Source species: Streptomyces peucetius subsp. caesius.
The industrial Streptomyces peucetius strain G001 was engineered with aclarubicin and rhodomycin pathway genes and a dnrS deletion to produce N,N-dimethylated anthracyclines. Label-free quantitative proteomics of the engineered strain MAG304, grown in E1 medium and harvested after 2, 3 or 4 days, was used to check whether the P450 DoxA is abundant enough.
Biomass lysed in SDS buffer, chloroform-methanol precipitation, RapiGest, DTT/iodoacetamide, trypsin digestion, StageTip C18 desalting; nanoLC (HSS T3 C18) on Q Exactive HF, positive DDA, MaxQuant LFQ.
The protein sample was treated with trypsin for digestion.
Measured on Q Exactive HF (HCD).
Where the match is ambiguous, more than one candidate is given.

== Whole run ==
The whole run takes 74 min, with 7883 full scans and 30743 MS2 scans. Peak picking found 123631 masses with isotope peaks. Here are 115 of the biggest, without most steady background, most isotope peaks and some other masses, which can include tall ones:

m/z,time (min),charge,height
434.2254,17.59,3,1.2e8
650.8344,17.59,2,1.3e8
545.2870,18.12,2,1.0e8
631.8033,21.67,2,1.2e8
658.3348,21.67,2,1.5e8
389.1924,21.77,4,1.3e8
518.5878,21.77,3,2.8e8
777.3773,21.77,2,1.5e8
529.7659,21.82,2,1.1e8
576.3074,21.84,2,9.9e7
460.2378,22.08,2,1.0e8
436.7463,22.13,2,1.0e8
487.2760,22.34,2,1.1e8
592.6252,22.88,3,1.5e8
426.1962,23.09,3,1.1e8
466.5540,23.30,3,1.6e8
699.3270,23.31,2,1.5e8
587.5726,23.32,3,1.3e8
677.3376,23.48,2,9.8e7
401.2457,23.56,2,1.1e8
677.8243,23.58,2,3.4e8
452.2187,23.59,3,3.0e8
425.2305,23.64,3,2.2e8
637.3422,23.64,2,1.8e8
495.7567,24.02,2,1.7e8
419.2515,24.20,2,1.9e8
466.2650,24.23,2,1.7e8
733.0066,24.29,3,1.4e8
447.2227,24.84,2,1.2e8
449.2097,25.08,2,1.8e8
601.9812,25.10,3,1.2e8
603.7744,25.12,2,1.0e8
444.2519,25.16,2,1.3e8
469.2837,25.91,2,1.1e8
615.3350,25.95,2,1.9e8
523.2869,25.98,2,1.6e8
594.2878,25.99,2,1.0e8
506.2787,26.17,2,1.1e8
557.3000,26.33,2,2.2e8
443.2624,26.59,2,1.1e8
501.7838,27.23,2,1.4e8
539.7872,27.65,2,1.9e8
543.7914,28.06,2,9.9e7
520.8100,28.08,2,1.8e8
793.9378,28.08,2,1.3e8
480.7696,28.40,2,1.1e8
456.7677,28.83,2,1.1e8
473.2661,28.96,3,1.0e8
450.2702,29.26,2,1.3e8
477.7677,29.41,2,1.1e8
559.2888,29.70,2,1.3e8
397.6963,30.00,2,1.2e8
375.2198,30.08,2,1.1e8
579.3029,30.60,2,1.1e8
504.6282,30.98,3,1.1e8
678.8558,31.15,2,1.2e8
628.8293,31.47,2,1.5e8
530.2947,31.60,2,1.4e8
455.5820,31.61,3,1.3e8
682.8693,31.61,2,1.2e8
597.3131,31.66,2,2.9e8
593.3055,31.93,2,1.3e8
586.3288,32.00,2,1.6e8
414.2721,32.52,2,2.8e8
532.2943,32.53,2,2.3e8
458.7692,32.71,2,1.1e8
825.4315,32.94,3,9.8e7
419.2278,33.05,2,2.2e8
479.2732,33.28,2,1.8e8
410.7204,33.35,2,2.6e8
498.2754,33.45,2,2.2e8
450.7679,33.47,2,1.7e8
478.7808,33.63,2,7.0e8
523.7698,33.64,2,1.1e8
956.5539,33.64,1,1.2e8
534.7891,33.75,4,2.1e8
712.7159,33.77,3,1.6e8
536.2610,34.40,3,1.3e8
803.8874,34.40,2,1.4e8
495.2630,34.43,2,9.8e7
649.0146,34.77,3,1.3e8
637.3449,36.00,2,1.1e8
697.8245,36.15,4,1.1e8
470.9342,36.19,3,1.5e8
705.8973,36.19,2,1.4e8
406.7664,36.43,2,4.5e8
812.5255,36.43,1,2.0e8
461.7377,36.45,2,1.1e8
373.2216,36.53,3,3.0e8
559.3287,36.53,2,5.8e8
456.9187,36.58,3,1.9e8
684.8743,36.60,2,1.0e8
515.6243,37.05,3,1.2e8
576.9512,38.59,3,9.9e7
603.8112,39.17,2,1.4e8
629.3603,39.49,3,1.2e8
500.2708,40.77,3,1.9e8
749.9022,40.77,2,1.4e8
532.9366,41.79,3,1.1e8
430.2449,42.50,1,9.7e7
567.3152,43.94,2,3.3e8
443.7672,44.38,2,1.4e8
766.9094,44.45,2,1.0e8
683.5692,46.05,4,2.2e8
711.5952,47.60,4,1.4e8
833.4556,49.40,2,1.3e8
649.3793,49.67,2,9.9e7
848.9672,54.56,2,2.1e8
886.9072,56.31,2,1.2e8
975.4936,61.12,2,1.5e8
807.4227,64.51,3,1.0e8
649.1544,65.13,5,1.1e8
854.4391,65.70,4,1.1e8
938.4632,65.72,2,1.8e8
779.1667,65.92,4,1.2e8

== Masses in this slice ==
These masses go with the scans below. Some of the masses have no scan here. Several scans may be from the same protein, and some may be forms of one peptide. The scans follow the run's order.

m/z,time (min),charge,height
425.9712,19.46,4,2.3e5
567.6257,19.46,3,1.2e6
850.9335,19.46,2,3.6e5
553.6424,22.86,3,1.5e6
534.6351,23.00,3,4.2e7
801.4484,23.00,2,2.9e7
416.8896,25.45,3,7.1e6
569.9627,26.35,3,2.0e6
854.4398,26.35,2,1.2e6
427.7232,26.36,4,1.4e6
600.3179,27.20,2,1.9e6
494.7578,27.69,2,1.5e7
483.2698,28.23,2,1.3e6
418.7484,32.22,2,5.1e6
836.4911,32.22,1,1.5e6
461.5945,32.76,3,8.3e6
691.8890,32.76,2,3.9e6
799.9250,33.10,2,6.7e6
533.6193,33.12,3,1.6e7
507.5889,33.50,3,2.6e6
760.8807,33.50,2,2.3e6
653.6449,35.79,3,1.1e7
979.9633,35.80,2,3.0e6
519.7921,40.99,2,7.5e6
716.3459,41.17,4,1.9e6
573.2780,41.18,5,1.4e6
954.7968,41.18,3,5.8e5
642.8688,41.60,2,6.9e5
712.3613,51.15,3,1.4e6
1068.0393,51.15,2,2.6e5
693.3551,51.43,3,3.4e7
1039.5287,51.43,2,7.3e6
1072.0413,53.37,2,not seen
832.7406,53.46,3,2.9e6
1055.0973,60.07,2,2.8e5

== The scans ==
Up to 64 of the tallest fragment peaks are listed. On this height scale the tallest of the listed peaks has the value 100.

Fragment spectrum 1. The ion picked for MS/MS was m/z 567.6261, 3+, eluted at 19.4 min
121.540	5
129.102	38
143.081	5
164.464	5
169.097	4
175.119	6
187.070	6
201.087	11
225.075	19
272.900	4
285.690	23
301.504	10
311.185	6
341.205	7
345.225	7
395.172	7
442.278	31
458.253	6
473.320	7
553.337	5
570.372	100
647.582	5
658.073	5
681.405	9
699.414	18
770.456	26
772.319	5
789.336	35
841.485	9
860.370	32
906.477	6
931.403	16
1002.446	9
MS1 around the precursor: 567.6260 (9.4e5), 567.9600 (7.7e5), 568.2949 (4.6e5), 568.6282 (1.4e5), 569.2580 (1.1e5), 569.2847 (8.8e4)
Identified fragments: y4 473.320, y5 +P 570.372, y5^2 285.690, y6 +E 699.414, y7 +A 770.456, y8 +A 841.485, b8 789.336, b8^2 395.172, b9 +A 860.370, b10 +A 931.403, b11 +A 1002.446, y1-18 129.102, y5-17 553.337, y6-18 681.405, y6-18^2 341.205, b8-17 772.319, internal AA 143.081, internal AD 187.070, internal AE 201.087
Hits:
- KANSDSADAAAEPGRLK - fairly high
Source protein: DUF4191 domain-containing protein (OGH68_09685, A0ABY6I4H3)

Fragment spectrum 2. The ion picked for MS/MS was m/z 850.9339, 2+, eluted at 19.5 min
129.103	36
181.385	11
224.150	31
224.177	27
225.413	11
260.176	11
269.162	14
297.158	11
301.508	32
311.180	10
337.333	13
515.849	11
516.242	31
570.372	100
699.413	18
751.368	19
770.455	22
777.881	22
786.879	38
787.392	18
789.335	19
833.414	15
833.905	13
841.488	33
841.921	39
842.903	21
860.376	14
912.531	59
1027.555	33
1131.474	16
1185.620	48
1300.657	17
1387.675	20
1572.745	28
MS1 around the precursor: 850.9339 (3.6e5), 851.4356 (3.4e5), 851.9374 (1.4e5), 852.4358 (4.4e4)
The same neutral mass as scan 1, at another charge and at about the same time. Recurring here: that scan's b8, b9, y5, y6, y7 and y8.
Identified fragments: y5 570.372, y6 +E 699.413, y7 +A 770.455, y8 +A 841.488, y9 +A 912.531, y10 +D 1027.555, y12 +SA 1185.620, y13 +D 1300.657, y14 +S 1387.675, y15^2 +N 751.368, y16 +A 1572.745, y16^2 786.879, b5 516.242, b8 +SAD 789.335, b9 +A 860.376, b12 +AAE 1131.474, b16^2 777.881, y1-18 129.103, b3-17 297.158, parent-18^2 841.921, internal PGR 311.180
Hits:
- KANSDSADAAAEPGRLK - high
Source protein: DUF4191 domain-containing protein (OGH68_09685, A0ABY6I4H3)

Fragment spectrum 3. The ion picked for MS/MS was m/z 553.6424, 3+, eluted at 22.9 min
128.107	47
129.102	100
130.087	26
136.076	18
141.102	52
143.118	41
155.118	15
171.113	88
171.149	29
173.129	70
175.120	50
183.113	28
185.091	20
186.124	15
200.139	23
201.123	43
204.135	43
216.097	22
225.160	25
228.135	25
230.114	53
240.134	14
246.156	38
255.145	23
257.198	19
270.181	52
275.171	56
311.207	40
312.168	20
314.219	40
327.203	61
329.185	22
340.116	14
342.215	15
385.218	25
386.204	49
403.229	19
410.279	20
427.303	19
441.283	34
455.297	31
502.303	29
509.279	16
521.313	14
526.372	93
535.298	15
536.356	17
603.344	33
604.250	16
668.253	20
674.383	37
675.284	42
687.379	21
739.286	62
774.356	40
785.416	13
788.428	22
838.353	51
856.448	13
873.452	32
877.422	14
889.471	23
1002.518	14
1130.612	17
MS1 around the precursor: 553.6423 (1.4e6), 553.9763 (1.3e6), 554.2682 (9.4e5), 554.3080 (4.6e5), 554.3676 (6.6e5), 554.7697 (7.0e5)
Identified fragments: no ion series assigned
Hits: no confident match

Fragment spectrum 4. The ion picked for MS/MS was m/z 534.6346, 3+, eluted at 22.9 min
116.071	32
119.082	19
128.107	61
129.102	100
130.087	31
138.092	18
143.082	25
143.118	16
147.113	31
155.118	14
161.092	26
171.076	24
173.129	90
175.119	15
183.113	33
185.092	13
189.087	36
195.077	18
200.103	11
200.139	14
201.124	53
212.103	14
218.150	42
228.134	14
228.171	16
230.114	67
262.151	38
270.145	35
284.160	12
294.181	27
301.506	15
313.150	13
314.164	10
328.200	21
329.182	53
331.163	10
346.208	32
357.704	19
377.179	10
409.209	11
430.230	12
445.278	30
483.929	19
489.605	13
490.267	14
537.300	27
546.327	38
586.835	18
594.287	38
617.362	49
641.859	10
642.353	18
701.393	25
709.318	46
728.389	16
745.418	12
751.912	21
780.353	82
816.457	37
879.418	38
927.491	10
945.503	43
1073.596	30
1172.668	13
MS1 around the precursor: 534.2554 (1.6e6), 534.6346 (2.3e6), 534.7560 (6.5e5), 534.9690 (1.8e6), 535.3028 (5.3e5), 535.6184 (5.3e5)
Identified fragments: y1 +K 147.113, y2 +A 218.150, y3 +Q 346.208, y4 +V 445.278, y5 +T 546.327, y6 +A 617.362, y7 +Q 745.418, y8 +A 816.457, y9 +E 945.503, y10 +K 1073.596, y10^2 537.300, y11 +V 1172.668, y11^2 586.835, y13^2 +TQ 701.393, y14^2 +T 751.912, b2 +VT 201.124, b4 +TQ 430.230, b14^2 728.389, y1-18 129.102, y1-17 130.087, y2-18 200.139, y3-18 328.200, y3-17 329.182, y9-18 927.491, y12-18^2 641.859, y12-17^2 642.353, b2-18 183.113, b3-18 284.160, a2 173.129, internal AQ 200.103, internal TQ-18 212.103, internal QV 228.134, internal VK 228.171, internal TQ 230.114, internal TTQ-18 313.150, internal TTQ 331.163
Hits:
- VTTQVKEAQATVQAK - high

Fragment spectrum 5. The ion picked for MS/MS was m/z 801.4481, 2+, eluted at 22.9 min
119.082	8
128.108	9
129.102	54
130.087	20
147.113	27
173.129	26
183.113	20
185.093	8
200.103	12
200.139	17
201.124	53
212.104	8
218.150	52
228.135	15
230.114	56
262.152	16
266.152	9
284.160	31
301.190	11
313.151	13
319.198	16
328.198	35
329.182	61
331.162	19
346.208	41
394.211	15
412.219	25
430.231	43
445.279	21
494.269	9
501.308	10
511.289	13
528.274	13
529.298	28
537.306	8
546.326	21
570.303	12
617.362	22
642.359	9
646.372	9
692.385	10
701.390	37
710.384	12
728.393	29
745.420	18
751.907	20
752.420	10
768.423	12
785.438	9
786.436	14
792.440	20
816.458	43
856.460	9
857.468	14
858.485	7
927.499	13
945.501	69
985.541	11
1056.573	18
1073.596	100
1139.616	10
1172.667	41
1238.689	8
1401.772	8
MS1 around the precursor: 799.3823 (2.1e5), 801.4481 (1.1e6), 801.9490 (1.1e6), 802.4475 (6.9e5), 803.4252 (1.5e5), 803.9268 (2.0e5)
The same neutral mass as scan 4, in a different charge state and at about the same time. The peaks in common include scan 4's y7, y8, y9, y10, y10^2, y11, y13^2 and y14^2.
Identified fragments: y1 +K 147.113, y2 +A 218.150, y3 +Q 346.208, y4 +V 445.279, y5 +T 546.326, y6 +A 617.362, y7 +Q 745.420, y8 +A 816.458, y9 +E 945.501, y10 +K 1073.596, y10^2 537.306, y11 +V 1172.667, y13 +TQ 1401.772, y13^2 701.390, y14^2 +T 751.907, b2 +VT 201.124, b4 +TQ 430.231, b5 +V 529.298, b7 +KE 786.436, b8 +A 857.468, b9 +Q 985.541, b10 +A 1056.573, b14^2 728.393, y1-18 129.102, y1-17 130.087, y2-18 200.139, y3-18 328.198, y3-17 329.182, y9-18 927.499, y13-18^2 692.385, b2-18 183.113, b3-18 284.160, b4-18 412.219, b5-18 511.289, b7-18 768.423, b11-18 1139.616, b11-18^2 570.303, a2 173.129, parent-18^2 792.440, internal AQ 200.103, internal TQ-18 212.104, internal QV 228.135, internal TQ 230.114, internal TTQ-18 313.151, internal TTQ 331.162
Hits:
- VTTQVKEAQATVQAK - high

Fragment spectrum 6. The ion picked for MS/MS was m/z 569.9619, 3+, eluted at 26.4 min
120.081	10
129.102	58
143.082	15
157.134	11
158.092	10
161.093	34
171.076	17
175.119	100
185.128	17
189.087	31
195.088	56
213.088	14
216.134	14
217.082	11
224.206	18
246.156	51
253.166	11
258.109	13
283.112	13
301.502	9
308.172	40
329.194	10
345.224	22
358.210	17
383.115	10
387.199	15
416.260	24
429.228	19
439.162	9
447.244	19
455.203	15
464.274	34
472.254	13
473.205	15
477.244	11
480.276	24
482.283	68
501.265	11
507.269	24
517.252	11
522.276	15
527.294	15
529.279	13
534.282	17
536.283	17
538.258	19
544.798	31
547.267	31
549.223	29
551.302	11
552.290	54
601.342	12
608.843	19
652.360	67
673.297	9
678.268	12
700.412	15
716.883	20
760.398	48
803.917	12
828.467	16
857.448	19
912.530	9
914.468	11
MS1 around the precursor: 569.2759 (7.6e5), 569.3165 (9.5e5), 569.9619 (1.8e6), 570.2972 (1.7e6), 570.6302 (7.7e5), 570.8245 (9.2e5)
Identified fragments: y1 +R 175.119, y3 +PD 387.199, y8^2 480.276, y9^2 +E 544.798, y10^2 +K 608.843, y11^2 +S 652.360, y12^2 +E 716.883, y13^2 +S 760.398, y13^3 507.269, y14^2 +S 803.917, b2 +TS 189.087, y1-17 158.092, y9-17^2 536.283, b2-18 171.076, b3-18 258.109, a2 161.093, immonium F 120.081
Hits:
- TSSESKEVAFVRPDR - high
Source protein: NUDIX domain-containing protein (OGH68_10560, A0ABY6I4I9)

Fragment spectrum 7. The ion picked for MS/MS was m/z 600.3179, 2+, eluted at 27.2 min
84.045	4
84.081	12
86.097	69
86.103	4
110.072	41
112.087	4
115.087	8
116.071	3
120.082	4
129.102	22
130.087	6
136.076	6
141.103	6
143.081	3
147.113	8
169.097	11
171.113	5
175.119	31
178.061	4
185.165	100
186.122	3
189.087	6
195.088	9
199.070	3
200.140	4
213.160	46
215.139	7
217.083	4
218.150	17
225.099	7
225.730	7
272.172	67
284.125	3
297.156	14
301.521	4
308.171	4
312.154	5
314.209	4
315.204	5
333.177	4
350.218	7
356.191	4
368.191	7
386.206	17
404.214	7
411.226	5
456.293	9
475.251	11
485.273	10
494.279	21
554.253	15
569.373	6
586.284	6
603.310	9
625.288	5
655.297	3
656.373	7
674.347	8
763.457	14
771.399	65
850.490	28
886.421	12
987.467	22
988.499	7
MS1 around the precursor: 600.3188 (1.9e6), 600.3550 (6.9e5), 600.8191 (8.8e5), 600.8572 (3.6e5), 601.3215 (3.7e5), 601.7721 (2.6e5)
Identified fragments: y1 +K 147.113, y2 +A 218.150, y3 +D 333.177, y4 +A 404.214, y5 +A 475.251, y6 +Q 603.310, y7 +A 674.347, y8 +P 771.399, y8^2 386.206, y9 +D 886.421, y10 +T 987.467, b2 +VL 213.160, b3 +T 314.209, y1-18 129.102, y1-17 130.087, y2-18 200.140, y6-17 586.284, b4-18 411.226, a2 185.165, internal AA-28 115.087, internal PA-28 141.103, internal AA 143.081, internal PA 169.097, internal TD-28 189.087, internal TD-18 199.070, internal LT 215.139, internal TD 217.083, internal DPA 284.125, internal PAQ 297.156, internal PAQA 368.191, internal PAQAAD 554.253, immonium Q-17 84.045, immonium K-17 84.081, immonium L/I 86.097
Hits:
- VLTDPAQAADAK - high

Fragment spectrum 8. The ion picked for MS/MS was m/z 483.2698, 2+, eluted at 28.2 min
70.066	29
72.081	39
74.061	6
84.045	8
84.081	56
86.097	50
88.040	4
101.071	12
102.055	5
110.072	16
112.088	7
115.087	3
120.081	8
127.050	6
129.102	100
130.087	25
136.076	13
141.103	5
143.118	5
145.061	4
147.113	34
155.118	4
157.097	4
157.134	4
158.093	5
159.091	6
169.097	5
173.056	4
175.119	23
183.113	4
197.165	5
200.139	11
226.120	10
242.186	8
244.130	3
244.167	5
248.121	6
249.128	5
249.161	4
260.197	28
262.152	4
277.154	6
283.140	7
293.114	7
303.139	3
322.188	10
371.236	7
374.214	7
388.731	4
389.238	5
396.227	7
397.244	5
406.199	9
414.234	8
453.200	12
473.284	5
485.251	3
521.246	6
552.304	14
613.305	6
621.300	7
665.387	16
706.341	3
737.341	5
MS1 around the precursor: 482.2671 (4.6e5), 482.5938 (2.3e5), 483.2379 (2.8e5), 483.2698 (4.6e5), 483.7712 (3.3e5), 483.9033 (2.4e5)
Identified fragments: y1 +K 147.113, y2 +L 260.197, y3 +E 389.238, y4 +Y 552.304, y5 +L 665.387, y6^2 +K 397.244, b2 +GD 173.056, b4 +KL 414.234, b6 +YE 706.341, y1-18 129.102, y1-17 130.087, y2-18 242.186, y6-17^2 388.731, b3-18 283.140, b4-18 396.227, a2 145.061, internal LYE 406.199, immonium E-18 84.045, immonium K-17 84.081, immonium L/I 86.097, immonium D 88.040, immonium E 102.055, immonium Y 136.076
Hits:
- GDKLYELK - high
Source protein: Amino acid ABC transporter ATP-binding protein (OGH68_24610, A0ABY6IIU6)

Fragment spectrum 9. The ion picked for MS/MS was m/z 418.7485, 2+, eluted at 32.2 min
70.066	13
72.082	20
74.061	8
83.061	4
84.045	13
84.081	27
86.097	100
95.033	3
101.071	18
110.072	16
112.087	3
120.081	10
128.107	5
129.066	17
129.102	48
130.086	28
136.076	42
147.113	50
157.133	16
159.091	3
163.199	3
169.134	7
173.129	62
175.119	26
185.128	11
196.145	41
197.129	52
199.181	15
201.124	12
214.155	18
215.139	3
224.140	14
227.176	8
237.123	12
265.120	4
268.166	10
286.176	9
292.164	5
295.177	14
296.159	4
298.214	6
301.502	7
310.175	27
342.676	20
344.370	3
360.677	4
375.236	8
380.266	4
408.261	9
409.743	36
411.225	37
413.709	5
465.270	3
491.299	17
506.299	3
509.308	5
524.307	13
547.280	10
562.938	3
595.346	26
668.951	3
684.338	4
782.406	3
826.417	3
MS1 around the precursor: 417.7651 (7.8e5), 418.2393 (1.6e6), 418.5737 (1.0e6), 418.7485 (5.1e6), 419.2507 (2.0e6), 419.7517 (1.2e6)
Identified fragments: y1 +K 147.113, y2 +Y 310.175, y3 +T 411.225, y4 +L 524.307, y5 +A 595.346, y1-18 129.102, y1-17 130.086, y2-18 292.164, y4-18 506.299, b2-18 224.140, b3-18 295.177, b3-17 296.159, b4-18 408.261, b5-18 509.308, a1 101.071, a2 214.155, parent-18^2 409.743, internal IA-28 157.133, internal IA 185.128, internal LT-18 197.129, internal LT 215.139, internal TY-28 237.123, internal TY 265.120, internal ALT-18 268.166, internal ALT 286.176, internal IAL 298.214, immonium T 74.061, immonium Q-17 84.045, immonium K-17 84.081, immonium L/I 86.097, immonium Y 136.076
Hits:
- QIALTYK - high
Source protein: DUF4191 domain-containing protein (OGH68_09685, A0ABY6I4H3)

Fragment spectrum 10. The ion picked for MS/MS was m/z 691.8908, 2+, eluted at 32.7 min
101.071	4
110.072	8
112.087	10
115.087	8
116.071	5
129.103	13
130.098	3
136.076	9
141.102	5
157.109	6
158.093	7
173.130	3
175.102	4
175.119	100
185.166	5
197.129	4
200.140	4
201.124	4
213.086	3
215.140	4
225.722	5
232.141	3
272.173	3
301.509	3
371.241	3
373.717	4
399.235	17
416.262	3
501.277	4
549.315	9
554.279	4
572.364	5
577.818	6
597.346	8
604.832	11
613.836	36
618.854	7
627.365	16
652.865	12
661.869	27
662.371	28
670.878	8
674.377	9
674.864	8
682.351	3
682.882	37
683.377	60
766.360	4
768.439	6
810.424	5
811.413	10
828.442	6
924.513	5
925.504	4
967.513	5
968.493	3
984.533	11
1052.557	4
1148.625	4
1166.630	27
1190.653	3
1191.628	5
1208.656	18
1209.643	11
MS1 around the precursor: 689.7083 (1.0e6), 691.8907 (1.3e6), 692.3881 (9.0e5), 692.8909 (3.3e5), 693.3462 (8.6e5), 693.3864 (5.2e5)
Identified fragments: y1 +R 175.119, y5 572.364, y8 +PWE 984.533, y10^2 +LR 627.365, b3 +ELR 399.235, b6 +PWE 811.413, b9 +AGI 1052.557, b10 +R 1208.656, b10^2 604.832, y1-18 157.109, y1-17 158.093, y8-17 967.513, y10-17^2 618.854, b10-18 1190.653, b10-17 1191.628, a2 215.140, a3 371.241, parent-18^2 682.882, parent-17^2 683.377, immonium R-17 112.087
Hits:
- ELRPWEAGIRR - fairly high

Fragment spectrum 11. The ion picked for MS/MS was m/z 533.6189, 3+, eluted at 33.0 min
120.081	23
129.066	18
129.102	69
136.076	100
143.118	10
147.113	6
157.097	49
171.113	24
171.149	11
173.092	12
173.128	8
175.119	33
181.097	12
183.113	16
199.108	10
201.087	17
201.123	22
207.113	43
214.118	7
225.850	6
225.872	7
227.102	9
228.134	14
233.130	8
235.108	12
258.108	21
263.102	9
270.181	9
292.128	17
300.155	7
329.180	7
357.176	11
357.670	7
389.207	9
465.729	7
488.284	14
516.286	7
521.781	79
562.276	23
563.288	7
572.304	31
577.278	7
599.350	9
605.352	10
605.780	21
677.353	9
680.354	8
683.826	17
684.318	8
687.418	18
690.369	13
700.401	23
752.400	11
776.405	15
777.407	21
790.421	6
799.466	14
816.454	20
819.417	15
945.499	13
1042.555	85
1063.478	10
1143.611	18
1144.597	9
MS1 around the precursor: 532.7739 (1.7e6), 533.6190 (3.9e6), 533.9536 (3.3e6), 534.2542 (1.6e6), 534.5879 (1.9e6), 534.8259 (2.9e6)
Identified fragments: y1 +R 175.119, y4 +ELA 488.284, y6 +AK 687.418, y7 +E 816.454, y8 +E 945.499, y9 +P 1042.555, y9^2 521.781, y10 +T 1143.611, y10^2 572.304, b2 +VG 157.097, b3 +A 228.134, b4 +E 357.176, b13^2 677.353, y5-17 599.350, a2 129.102, a4 329.180, internal GA 129.066, internal TP-28 171.113, internal AE-28 173.092, internal VT-28 173.128, internal TP-18 181.097, internal VT-18 183.113, internal TP 199.108, internal AE 201.087, internal VT 201.123, internal PE 227.102, internal GAE 258.108, internal AEV 300.155, internal PEEAKE 684.318
Hits:
- VGAEVTPEEAKELAR - high
Source protein: RidA family protein (OGH68_20035, A0ABY6ICR8)

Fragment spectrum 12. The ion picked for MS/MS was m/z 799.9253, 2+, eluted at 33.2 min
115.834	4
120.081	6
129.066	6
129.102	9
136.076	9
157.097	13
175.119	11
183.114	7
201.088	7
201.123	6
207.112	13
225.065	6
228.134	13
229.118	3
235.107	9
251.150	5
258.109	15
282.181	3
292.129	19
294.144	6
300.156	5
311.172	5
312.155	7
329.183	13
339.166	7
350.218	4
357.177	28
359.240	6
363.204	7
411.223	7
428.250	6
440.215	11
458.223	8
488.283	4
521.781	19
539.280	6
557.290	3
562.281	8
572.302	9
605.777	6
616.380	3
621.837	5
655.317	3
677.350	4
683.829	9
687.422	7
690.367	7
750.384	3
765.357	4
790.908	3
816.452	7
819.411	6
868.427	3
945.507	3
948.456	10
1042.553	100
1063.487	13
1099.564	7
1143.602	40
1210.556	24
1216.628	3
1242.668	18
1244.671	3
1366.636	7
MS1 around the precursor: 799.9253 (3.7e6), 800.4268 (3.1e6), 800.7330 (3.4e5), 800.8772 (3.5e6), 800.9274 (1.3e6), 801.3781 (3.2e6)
Same neutral mass as scan 11, in a different charge state and at about the same time. Shared peaks include that scan's y4, y6, y7, y8, y9, y9^2, y10 and y10^2.
Identified fragments: y1 +R 175.119, y3 +LA 359.240, y4 +E 488.283, y5 +K 616.380, y6 +A 687.422, y7 +E 816.452, y8 +E 945.507, y9 +P 1042.553, y9^2 521.781, y10 +T 1143.602, y10^2 572.302, y11 +V 1242.668, y11^2 621.837, y14^2 +GAE 750.384, b2 +VG 157.097, b3 +A 228.134, b4 +E 357.177, b6 +VT 557.290, b13^2 677.350, b4-18 339.166, b6-18 539.280, a2 129.102, a4 329.183, parent-18^2 790.908, internal GA 129.066, internal VT-18 183.114, internal AE 201.088, internal VT 201.123, internal EV 229.118, internal GAE 258.109, internal AEV 300.156, internal EEAK 458.223
Hits:
- VGAEVTPEEAKELAR - high
Source protein: RidA family protein (OGH68_20035, A0ABY6ICR8)
Likely co-fragmented peptide: AYGVFDEEKGC(+57.02)AVR (2+, m/z 800.88): b2 235.107, b3 292.129, y6 690.367, y7 819.411, y8 948.456, y9 1063.487, y10 1210.556, y12 1366.636

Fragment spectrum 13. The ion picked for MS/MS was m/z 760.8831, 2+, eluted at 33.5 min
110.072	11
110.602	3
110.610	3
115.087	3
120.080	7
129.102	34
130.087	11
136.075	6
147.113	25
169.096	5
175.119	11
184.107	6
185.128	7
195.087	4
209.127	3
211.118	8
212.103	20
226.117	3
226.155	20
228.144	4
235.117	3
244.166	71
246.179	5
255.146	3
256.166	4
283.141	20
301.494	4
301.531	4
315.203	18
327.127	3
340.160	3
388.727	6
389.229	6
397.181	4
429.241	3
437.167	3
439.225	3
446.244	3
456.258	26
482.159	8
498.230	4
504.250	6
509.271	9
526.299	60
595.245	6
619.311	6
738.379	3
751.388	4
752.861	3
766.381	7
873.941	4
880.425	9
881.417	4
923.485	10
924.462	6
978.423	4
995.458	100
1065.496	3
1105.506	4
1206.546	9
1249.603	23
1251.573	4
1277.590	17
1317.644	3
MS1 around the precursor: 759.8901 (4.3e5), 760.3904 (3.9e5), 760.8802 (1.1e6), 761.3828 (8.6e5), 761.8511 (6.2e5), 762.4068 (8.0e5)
Identified fragments: y1 +K 147.113, y2 +P 244.166, y3 +A 315.203, y4 +N 429.241, y5 +P 526.299, y9 1065.496, b2 +AR 228.144, b4 +ID 456.258, b5 +Y 619.311, b6 +F 766.381, b7 +N 880.425, b8 +D 995.458, b8^2 498.230, b10 +PN 1206.546, b11 +A 1277.590, y1-18 129.102, y1-17 130.087, y2-18 226.155, y5-17 509.271, b2-17 211.118, b4-17 439.225, b8-17 978.423, internal AP 169.096, internal PN-28 184.107, internal PN 212.103, internal PNA 283.141, internal NDP 327.127, immonium F 120.080, immonium Y 136.075
Hits:
- ARIDYFNDPNAPK - high
Source protein: NUDIX domain-containing protein (OGH68_10560, A0ABY6I4I9)

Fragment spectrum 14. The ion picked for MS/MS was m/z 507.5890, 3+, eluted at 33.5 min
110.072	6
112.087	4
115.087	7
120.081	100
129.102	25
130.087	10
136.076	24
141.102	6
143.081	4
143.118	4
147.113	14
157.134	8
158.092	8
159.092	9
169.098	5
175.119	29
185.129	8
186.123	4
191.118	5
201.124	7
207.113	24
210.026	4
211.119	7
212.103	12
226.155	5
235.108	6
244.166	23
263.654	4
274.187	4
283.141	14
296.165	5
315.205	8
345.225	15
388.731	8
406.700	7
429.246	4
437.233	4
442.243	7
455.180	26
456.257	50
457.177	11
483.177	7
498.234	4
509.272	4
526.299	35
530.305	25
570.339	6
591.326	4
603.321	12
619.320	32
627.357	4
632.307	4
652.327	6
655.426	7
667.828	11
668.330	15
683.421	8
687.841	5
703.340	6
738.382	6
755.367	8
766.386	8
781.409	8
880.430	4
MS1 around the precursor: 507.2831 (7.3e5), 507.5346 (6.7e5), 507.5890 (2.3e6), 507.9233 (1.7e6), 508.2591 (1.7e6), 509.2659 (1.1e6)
Same neutral mass as scan 13, in a different charge state and at about the same time. Shared peaks include scan 13's b6, b7, b8^2, y1, y2, y3, y4 and y5.
Identified fragments: y1 +K 147.113, y2 +P 244.166, y3 +A 315.205, y4 +N 429.246, y5 +P 526.299, y5^2 263.654, y7 +ND 755.367, b4 456.257, b5 +Y 619.320, b6 +F 766.386, b7 +N 880.430, b8^2 +D 498.234, y1-18 129.102, y1-17 130.087, y2-18 226.155, y5-17 509.272, b2-17 211.119, a5 591.326, internal AP-28 141.102, internal AP 169.098, internal PN 212.103, internal PNA 283.141, immonium R-17 112.087, immonium F 120.081, immonium Y 136.076
Hits:
- ARIDYFNDPNAPK - high
Source protein: NUDIX domain-containing protein (OGH68_10560, A0ABY6I4I9)

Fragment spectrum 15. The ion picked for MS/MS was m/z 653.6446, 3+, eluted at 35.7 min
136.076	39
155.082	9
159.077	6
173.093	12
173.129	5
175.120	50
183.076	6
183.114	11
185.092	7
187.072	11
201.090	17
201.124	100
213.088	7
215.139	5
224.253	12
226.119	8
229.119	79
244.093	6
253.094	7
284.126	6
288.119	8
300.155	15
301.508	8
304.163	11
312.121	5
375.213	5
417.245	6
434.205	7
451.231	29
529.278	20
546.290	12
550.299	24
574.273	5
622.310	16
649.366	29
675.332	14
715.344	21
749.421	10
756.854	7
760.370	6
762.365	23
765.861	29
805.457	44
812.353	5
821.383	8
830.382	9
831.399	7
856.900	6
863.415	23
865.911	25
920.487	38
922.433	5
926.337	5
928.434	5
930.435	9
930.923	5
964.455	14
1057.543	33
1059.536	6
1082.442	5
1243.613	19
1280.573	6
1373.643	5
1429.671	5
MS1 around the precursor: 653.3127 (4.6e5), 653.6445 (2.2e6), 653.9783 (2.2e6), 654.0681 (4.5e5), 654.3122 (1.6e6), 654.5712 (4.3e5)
Identified fragments: y1 +R 175.120, y2 +E 304.163, y3 +I 417.245, y4 +E 546.290, y5 +E 675.332, y6 +S 762.365, y7 +T 863.415, y8 +T 964.455, b8 760.370, b9 +A 831.399, b2-18 226.119, b3-17 284.126, immonium Y 136.076
Hits:
- DKGAMTVGAYTTSEEIER as its M+1 isotope - high

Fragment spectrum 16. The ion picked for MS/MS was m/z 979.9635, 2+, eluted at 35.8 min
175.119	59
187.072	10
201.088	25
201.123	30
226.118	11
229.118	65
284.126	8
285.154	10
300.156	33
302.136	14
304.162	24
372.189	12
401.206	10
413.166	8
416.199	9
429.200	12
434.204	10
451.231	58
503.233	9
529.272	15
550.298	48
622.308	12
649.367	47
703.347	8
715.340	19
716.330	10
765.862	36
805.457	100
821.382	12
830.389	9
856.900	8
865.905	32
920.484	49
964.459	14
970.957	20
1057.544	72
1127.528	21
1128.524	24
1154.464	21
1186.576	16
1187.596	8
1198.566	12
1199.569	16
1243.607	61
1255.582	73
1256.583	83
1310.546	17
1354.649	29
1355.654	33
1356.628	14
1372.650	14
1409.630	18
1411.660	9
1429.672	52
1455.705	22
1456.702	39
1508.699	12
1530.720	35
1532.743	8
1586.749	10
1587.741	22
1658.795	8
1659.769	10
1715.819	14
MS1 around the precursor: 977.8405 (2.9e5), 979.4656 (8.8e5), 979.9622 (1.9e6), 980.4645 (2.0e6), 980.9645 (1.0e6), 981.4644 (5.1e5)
Identified fragments: y1 +R 175.119, y2 +E 304.162, y8 964.459, y9 +Y 1127.528, y10 +A 1198.566, y11 +G 1255.582, y12 +V 1354.649, y13 +T 1455.705, y14 +M 1586.749, b4 372.189, b5 +M 503.233, b7 +TV 703.347, b9^2 +GA 416.199, y4-17 529.272, b2-18 226.118, b3-17 284.126, parent-17^2 970.957, y9 M+1 1128.524, y10 M+1 1199.569, y11 M+1 1256.583, y12 M+1 1355.654, y13 M+1 1456.702, y14 M+1 1587.741
Hits:
- DKGAMTVGAYTTSEEIER as its M+1 isotope - high

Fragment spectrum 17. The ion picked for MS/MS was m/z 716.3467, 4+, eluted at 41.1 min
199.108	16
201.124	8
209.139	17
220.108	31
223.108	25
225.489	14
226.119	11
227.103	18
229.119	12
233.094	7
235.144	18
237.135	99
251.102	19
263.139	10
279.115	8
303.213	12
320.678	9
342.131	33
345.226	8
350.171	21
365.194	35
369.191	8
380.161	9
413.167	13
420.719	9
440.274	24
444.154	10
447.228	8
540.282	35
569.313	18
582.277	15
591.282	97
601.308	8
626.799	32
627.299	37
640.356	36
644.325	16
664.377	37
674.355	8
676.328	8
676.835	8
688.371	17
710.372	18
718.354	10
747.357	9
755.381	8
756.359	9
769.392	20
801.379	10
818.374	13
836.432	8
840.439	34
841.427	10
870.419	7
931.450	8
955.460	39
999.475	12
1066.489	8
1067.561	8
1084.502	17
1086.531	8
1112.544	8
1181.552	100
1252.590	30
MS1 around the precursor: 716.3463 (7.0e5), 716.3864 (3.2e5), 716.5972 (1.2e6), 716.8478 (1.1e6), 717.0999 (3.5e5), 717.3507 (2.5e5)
Identified fragments: y2 +KR 303.213, y3 +H 440.274, y4 +E 569.313, y5 +A 640.356, y5^2 320.678, y6 +E 769.392, y7 +A 840.439, y7^2 420.719, y8 +D 955.460, y9 +E 1084.502, y10 +P 1181.552, y10^2 591.282, y11 +A 1252.590, y11^2 626.799, y12^2 +V 676.328, y14^2 +SY 801.379, b2 +VH 237.135, b3 +Q 365.194, b6 +FDK 755.381, b12^2 756.359, y9-18 1066.489, y10-18^2 582.277, b6-18^2 369.191, b7-18 836.432, b12-18^2 747.357, a2 209.139, internal PE-28 199.108, internal VE-28 201.124, internal SY-28 223.108, internal PE 227.103, internal VE 229.119, internal SY-18 233.094, internal YV-28 235.144, internal SY 251.102, internal YV 263.139, internal MF 279.115, internal PED 342.131, internal SYV 350.171, internal APED 413.167, y11^2 M+1 627.299, y12^2 M+1 676.835
Hits:
- VHQFDKVEMFSYVAPEDAEAEHKR - high

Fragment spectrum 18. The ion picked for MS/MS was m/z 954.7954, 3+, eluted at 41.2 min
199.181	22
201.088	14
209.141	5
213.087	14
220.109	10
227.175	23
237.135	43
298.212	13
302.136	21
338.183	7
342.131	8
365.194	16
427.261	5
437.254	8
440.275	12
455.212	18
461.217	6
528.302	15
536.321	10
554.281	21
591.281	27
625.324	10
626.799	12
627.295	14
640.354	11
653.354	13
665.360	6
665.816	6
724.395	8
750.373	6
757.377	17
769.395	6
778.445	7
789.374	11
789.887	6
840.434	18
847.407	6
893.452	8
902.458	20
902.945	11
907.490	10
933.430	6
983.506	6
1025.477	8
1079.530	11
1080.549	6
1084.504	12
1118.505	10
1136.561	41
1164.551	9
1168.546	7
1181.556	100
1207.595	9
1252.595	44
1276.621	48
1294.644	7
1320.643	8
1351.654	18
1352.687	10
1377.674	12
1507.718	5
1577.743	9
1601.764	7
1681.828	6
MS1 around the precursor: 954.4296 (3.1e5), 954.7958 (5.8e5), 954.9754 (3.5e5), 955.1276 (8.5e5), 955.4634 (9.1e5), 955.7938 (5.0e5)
The same neutral mass as scan 17, at another charge and at about the same time. The peaks in common include scan 17's y5, y6, y7, y9, y10, y10^2, y11 and y11^2.
Identified fragments: y3 +HKR 440.275, y5 +AE 640.354, y6 +E 769.395, y7 +A 840.434, y9 +ED 1084.504, y10 +P 1181.556, y10^2 591.281, y11 +A 1252.595, y11^2 626.799, y12 +V 1351.654, y14 +SY 1601.764, b2 +VH 237.135, b3 +Q 365.194, b5 +FD 627.295, b8 +KVE 983.506, b14 1681.828, b11-18^2 665.816, a2 209.141, internal AE 201.088, internal PED 342.131
Hits:
- VHQFDKVEMFSYVAPEDAEAEHKR - high

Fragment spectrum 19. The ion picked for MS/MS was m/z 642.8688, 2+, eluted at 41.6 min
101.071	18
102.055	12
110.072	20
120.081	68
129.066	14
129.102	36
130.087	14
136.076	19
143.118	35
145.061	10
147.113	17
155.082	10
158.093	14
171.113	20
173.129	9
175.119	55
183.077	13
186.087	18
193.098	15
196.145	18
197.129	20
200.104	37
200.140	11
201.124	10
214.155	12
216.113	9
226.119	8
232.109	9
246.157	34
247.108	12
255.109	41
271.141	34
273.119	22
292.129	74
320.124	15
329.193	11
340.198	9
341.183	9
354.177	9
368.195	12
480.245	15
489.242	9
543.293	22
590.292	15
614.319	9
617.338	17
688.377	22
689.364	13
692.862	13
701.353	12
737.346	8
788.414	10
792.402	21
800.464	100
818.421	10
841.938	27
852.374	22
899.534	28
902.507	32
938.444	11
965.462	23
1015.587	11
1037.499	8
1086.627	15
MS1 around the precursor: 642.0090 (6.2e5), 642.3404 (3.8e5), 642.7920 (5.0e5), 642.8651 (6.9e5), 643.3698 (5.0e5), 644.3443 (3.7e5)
Identified fragments: y1 +R 175.119, y2 +A 246.157, y8 800.464, y9 +V 899.534, b2 +AN 186.087, b3 +S 273.119, b3-18 255.109, b4-18 368.195, a2 158.093
Hits:
- ANSIVPSVTAVAR - fairly high
Source protein: NUDIX domain-containing protein (OGH68_10560, A0ABY6I4I9)

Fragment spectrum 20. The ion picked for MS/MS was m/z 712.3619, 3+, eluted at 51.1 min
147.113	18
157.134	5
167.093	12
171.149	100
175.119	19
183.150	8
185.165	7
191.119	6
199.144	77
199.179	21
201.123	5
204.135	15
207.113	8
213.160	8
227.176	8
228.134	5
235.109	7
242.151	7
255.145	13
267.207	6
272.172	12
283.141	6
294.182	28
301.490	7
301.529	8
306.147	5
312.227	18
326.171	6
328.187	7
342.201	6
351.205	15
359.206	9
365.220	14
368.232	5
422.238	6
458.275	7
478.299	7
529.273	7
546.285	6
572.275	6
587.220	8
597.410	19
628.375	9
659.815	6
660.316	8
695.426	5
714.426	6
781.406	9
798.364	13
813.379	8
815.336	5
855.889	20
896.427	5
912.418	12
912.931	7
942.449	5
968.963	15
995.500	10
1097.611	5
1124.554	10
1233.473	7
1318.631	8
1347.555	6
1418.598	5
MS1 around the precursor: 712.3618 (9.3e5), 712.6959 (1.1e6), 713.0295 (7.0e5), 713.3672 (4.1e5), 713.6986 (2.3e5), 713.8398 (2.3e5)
Identified fragments: y1 +K 147.113, y2 +F 294.182, y3 +A 365.220, y4 +L 478.299, y7 +SSE 781.406, y8 +D 896.427, y9 +V 995.500, y10 +E 1124.554, y11 +H(+57.02) 1318.631, y11^2 659.815, y14^2 +GGY 798.364, y15^2 +D 855.889, y16^2 +L 912.418, y17^2 +L 968.963, b2 +VV 199.144, b3 +L 312.227, a2 171.149, internal VL-28 185.165, internal LL-28 199.179, internal VL 213.160, internal LL 227.176, internal LLD 342.201, y11^2 M+1 660.316
Hits:
- VVLLDGGYH(+57.02)EVDSSELAFK - fairly high

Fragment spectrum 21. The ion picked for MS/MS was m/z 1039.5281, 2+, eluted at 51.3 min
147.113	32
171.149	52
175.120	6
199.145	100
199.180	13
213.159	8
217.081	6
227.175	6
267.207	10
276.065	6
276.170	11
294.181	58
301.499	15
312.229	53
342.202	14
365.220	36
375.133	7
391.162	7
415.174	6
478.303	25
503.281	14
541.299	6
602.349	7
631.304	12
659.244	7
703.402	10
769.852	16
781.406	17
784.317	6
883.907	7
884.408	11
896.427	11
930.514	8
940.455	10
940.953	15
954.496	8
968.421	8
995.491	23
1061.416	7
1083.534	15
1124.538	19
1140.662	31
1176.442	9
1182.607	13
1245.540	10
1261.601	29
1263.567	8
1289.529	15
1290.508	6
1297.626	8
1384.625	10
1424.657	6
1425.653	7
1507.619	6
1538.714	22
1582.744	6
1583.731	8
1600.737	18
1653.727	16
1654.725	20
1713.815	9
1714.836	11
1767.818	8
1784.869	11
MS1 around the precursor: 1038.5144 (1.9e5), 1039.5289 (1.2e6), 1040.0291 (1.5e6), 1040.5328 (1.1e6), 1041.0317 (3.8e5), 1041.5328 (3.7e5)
Compared with scan 20, this peptide measures about 57.02 Da lighter. Recurring here: that scan's y1, y2, y3, y4, y7, y8, y9 and y10. Moved by the same mass, divided by the ion's charge: that scan's y11 to 1261.601, y11^2 to 631.304, y14^2 to 769.852, y16^2 to 883.907, y17^2 to 940.455.
Identified fragments: y1 +K 147.113, y2 +F 294.181, y3 +A 365.220, y4 +L 478.303, y7 +SSE 781.406, y8 +D 896.427, y9 +V 995.491, y10 +E 1124.538, y11 +H 1261.601, y11^2 631.304, y12 +Y 1424.657, y14 +GG 1538.714, y14^2 769.852, y15 +D 1653.727, y16^2 +L 883.907, y17^2 +L 940.455, b2 +VV 199.145, b3 +L 312.229, b9 954.496, b10 +E 1083.534, b11 +V 1182.607, b12 +D 1297.626, b15 +SSE 1600.737, b16 +L 1713.815, b17 +A 1784.869, y2-18 276.170, b15-18 1582.744, a2 171.149, internal LL-28 199.180, internal VL 213.159, internal SE 217.081, internal LL 227.175, internal LLD 342.202, y16^2 M+1 884.408, y17^2 M+1 940.953, y12 M+1 1425.653, y15 M+1 1654.725
Hits:
- VVLLDGGYHEVDSSELAFK - high

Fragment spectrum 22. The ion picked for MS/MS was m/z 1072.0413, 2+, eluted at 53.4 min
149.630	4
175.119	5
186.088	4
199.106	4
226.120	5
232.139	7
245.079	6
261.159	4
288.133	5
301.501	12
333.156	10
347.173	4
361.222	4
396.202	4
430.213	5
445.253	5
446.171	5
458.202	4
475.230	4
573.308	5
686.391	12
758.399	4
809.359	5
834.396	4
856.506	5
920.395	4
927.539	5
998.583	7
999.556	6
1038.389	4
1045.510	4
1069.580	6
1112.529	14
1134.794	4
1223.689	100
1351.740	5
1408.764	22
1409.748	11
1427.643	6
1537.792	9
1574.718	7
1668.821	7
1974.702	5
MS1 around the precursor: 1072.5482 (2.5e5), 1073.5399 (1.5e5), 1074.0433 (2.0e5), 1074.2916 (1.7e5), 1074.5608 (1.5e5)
Identified fragments: y1 +R 175.119, y2 +G 232.139, y4 +NV 445.253, y5 +Q 573.308, y6 +L 686.391, y8 +AV 856.506, y9 +A 927.539, y10 +A 998.583, y13 +PGA 1223.689, y14 +Q 1351.740, y15 +G 1408.764, y16 +E 1537.792, y17 +M 1668.821, b4 347.173, b5 +Q 475.230, b9 920.395, b5-17 458.202, internal GQ 186.088, internal QP 226.120, internal FGQ 333.156, internal GQME 446.171
Hits:
- AAFGQMEGQPGAAAAVLQNVGR - high
Source protein: DUF4191 domain-containing protein (OGH68_09685, A0ABY6I4H3)

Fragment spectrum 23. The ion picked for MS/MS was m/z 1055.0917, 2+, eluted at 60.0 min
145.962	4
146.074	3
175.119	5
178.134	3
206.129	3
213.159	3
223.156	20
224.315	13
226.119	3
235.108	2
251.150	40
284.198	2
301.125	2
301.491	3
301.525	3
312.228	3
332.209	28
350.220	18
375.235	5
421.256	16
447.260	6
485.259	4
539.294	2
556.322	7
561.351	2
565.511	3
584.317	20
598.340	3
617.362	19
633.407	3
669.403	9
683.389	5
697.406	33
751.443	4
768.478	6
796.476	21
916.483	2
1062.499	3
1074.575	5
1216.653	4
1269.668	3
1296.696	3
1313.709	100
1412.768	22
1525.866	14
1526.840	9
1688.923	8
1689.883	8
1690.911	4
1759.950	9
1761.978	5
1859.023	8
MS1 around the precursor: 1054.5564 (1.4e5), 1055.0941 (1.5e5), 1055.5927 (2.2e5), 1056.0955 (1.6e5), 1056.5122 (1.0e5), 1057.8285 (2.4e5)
Identified fragments: y1 +R 175.119, y3 +TV 375.235, y5 +VE(+14.02) 617.362, y10 1074.575, y12 +AA 1216.653, y13 +P 1313.709, y14 +V 1412.768, y15 +L 1525.866, y16 +Y 1688.923, y17 +A 1759.950, y18 +V 1859.023, b2 +HL 251.150, b3 +V 350.220, b4 +A 421.256, b5 +Y 584.317, b6 +L 697.406, b7 +V 796.476, y13-17 1296.696, b3-18 332.209, a2 223.156, a5 556.322, a6 669.403, a7 768.478, internal LV 213.159, internal AY 235.108, internal LVA 284.198, internal LVAY 447.260
Hits:
- HLVAYLVPAAGTALDVE(+14.02)TVR - fairly high

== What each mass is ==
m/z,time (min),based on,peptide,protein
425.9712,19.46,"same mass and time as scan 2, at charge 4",KANSDSADAAAEPGRLK,DUF4191 domain-containing protein (A0ABY6I4H3)
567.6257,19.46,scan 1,KANSDSADAAAEPGRLK,DUF4191 domain-containing protein (A0ABY6I4H3)
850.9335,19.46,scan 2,KANSDSADAAAEPGRLK,DUF4191 domain-containing protein (A0ABY6I4H3)
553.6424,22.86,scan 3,unassigned,-
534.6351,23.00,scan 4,VTTQVKEAQATVQAK,-
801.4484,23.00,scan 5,VTTQVKEAQATVQAK,-
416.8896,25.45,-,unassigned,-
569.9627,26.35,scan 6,TSSESKEVAFVRPDR,NUDIX domain-containing protein (A0ABY6I4I9)
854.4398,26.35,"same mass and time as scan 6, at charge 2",TSSESKEVAFVRPDR,NUDIX domain-containing protein (A0ABY6I4I9)
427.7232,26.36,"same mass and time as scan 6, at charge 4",TSSESKEVAFVRPDR,NUDIX domain-containing protein (A0ABY6I4I9)
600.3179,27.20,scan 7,VLTDPAQAADAK,-
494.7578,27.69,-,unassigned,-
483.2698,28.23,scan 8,GDKLYELK,Amino acid ABC transporter ATP-binding protein (A0ABY6IIU6)
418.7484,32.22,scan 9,QIALTYK,DUF4191 domain-containing protein (A0ABY6I4H3)
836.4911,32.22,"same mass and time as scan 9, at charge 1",QIALTYK,DUF4191 domain-containing protein (A0ABY6I4H3)
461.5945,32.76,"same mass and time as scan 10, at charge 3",ELRPWEAGIRR,-
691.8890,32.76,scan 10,ELRPWEAGIRR,-
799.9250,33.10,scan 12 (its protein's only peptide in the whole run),VGAEVTPEEAKELAR,RidA family protein (A0ABY6ICR8) (rests on one peptide)
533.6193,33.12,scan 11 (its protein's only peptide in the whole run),VGAEVTPEEAKELAR,RidA family protein (A0ABY6ICR8) (rests on one peptide)
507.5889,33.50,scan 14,ARIDYFNDPNAPK,NUDIX domain-containing protein (A0ABY6I4I9)
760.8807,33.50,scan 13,ARIDYFNDPNAPK,NUDIX domain-containing protein (A0ABY6I4I9)
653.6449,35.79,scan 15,DKGAMTVGAYTTSEEIER as its M+1 isotope,-
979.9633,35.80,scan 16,DKGAMTVGAYTTSEEIER as its M+1 isotope,-
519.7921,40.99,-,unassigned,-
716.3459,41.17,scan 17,VHQFDKVEMFSYVAPEDAEAEHKR,-
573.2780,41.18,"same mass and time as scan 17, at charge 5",VHQFDKVEMFSYVAPEDAEAEHKR,-
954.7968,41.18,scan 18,VHQFDKVEMFSYVAPEDAEAEHKR,-
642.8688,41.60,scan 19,ANSIVPSVTAVAR,NUDIX domain-containing protein (A0ABY6I4I9)
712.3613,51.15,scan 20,VVLLDGGYH(+57.02)EVDSSELAFK,-
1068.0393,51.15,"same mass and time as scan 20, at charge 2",VVLLDGGYH(+57.02)EVDSSELAFK,-
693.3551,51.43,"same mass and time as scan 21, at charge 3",VVLLDGGYHEVDSSELAFK,-
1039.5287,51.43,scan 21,VVLLDGGYHEVDSSELAFK,-
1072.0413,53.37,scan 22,AAFGQMEGQPGAAAAVLQNVGR,DUF4191 domain-containing protein (A0ABY6I4H3)
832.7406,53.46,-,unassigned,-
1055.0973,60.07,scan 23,HLVAYLVPAAGTALDVE(+14.02)TVR,-

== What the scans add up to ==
- Scans 1, 2, 9 and 22: 3 peptides of DUF4191 domain-containing protein (OGH68_09685, A0ABY6I4H3). These scans cover residues 4-27 and 87-108 of its 235 residues.
- Scans 6, 13, 14 and 19: 3 peptides of NUDIX domain-containing protein (OGH68_10560, A0ABY6I4I9). These scans cover residues 2-27 and 115-129 of its 156 residues.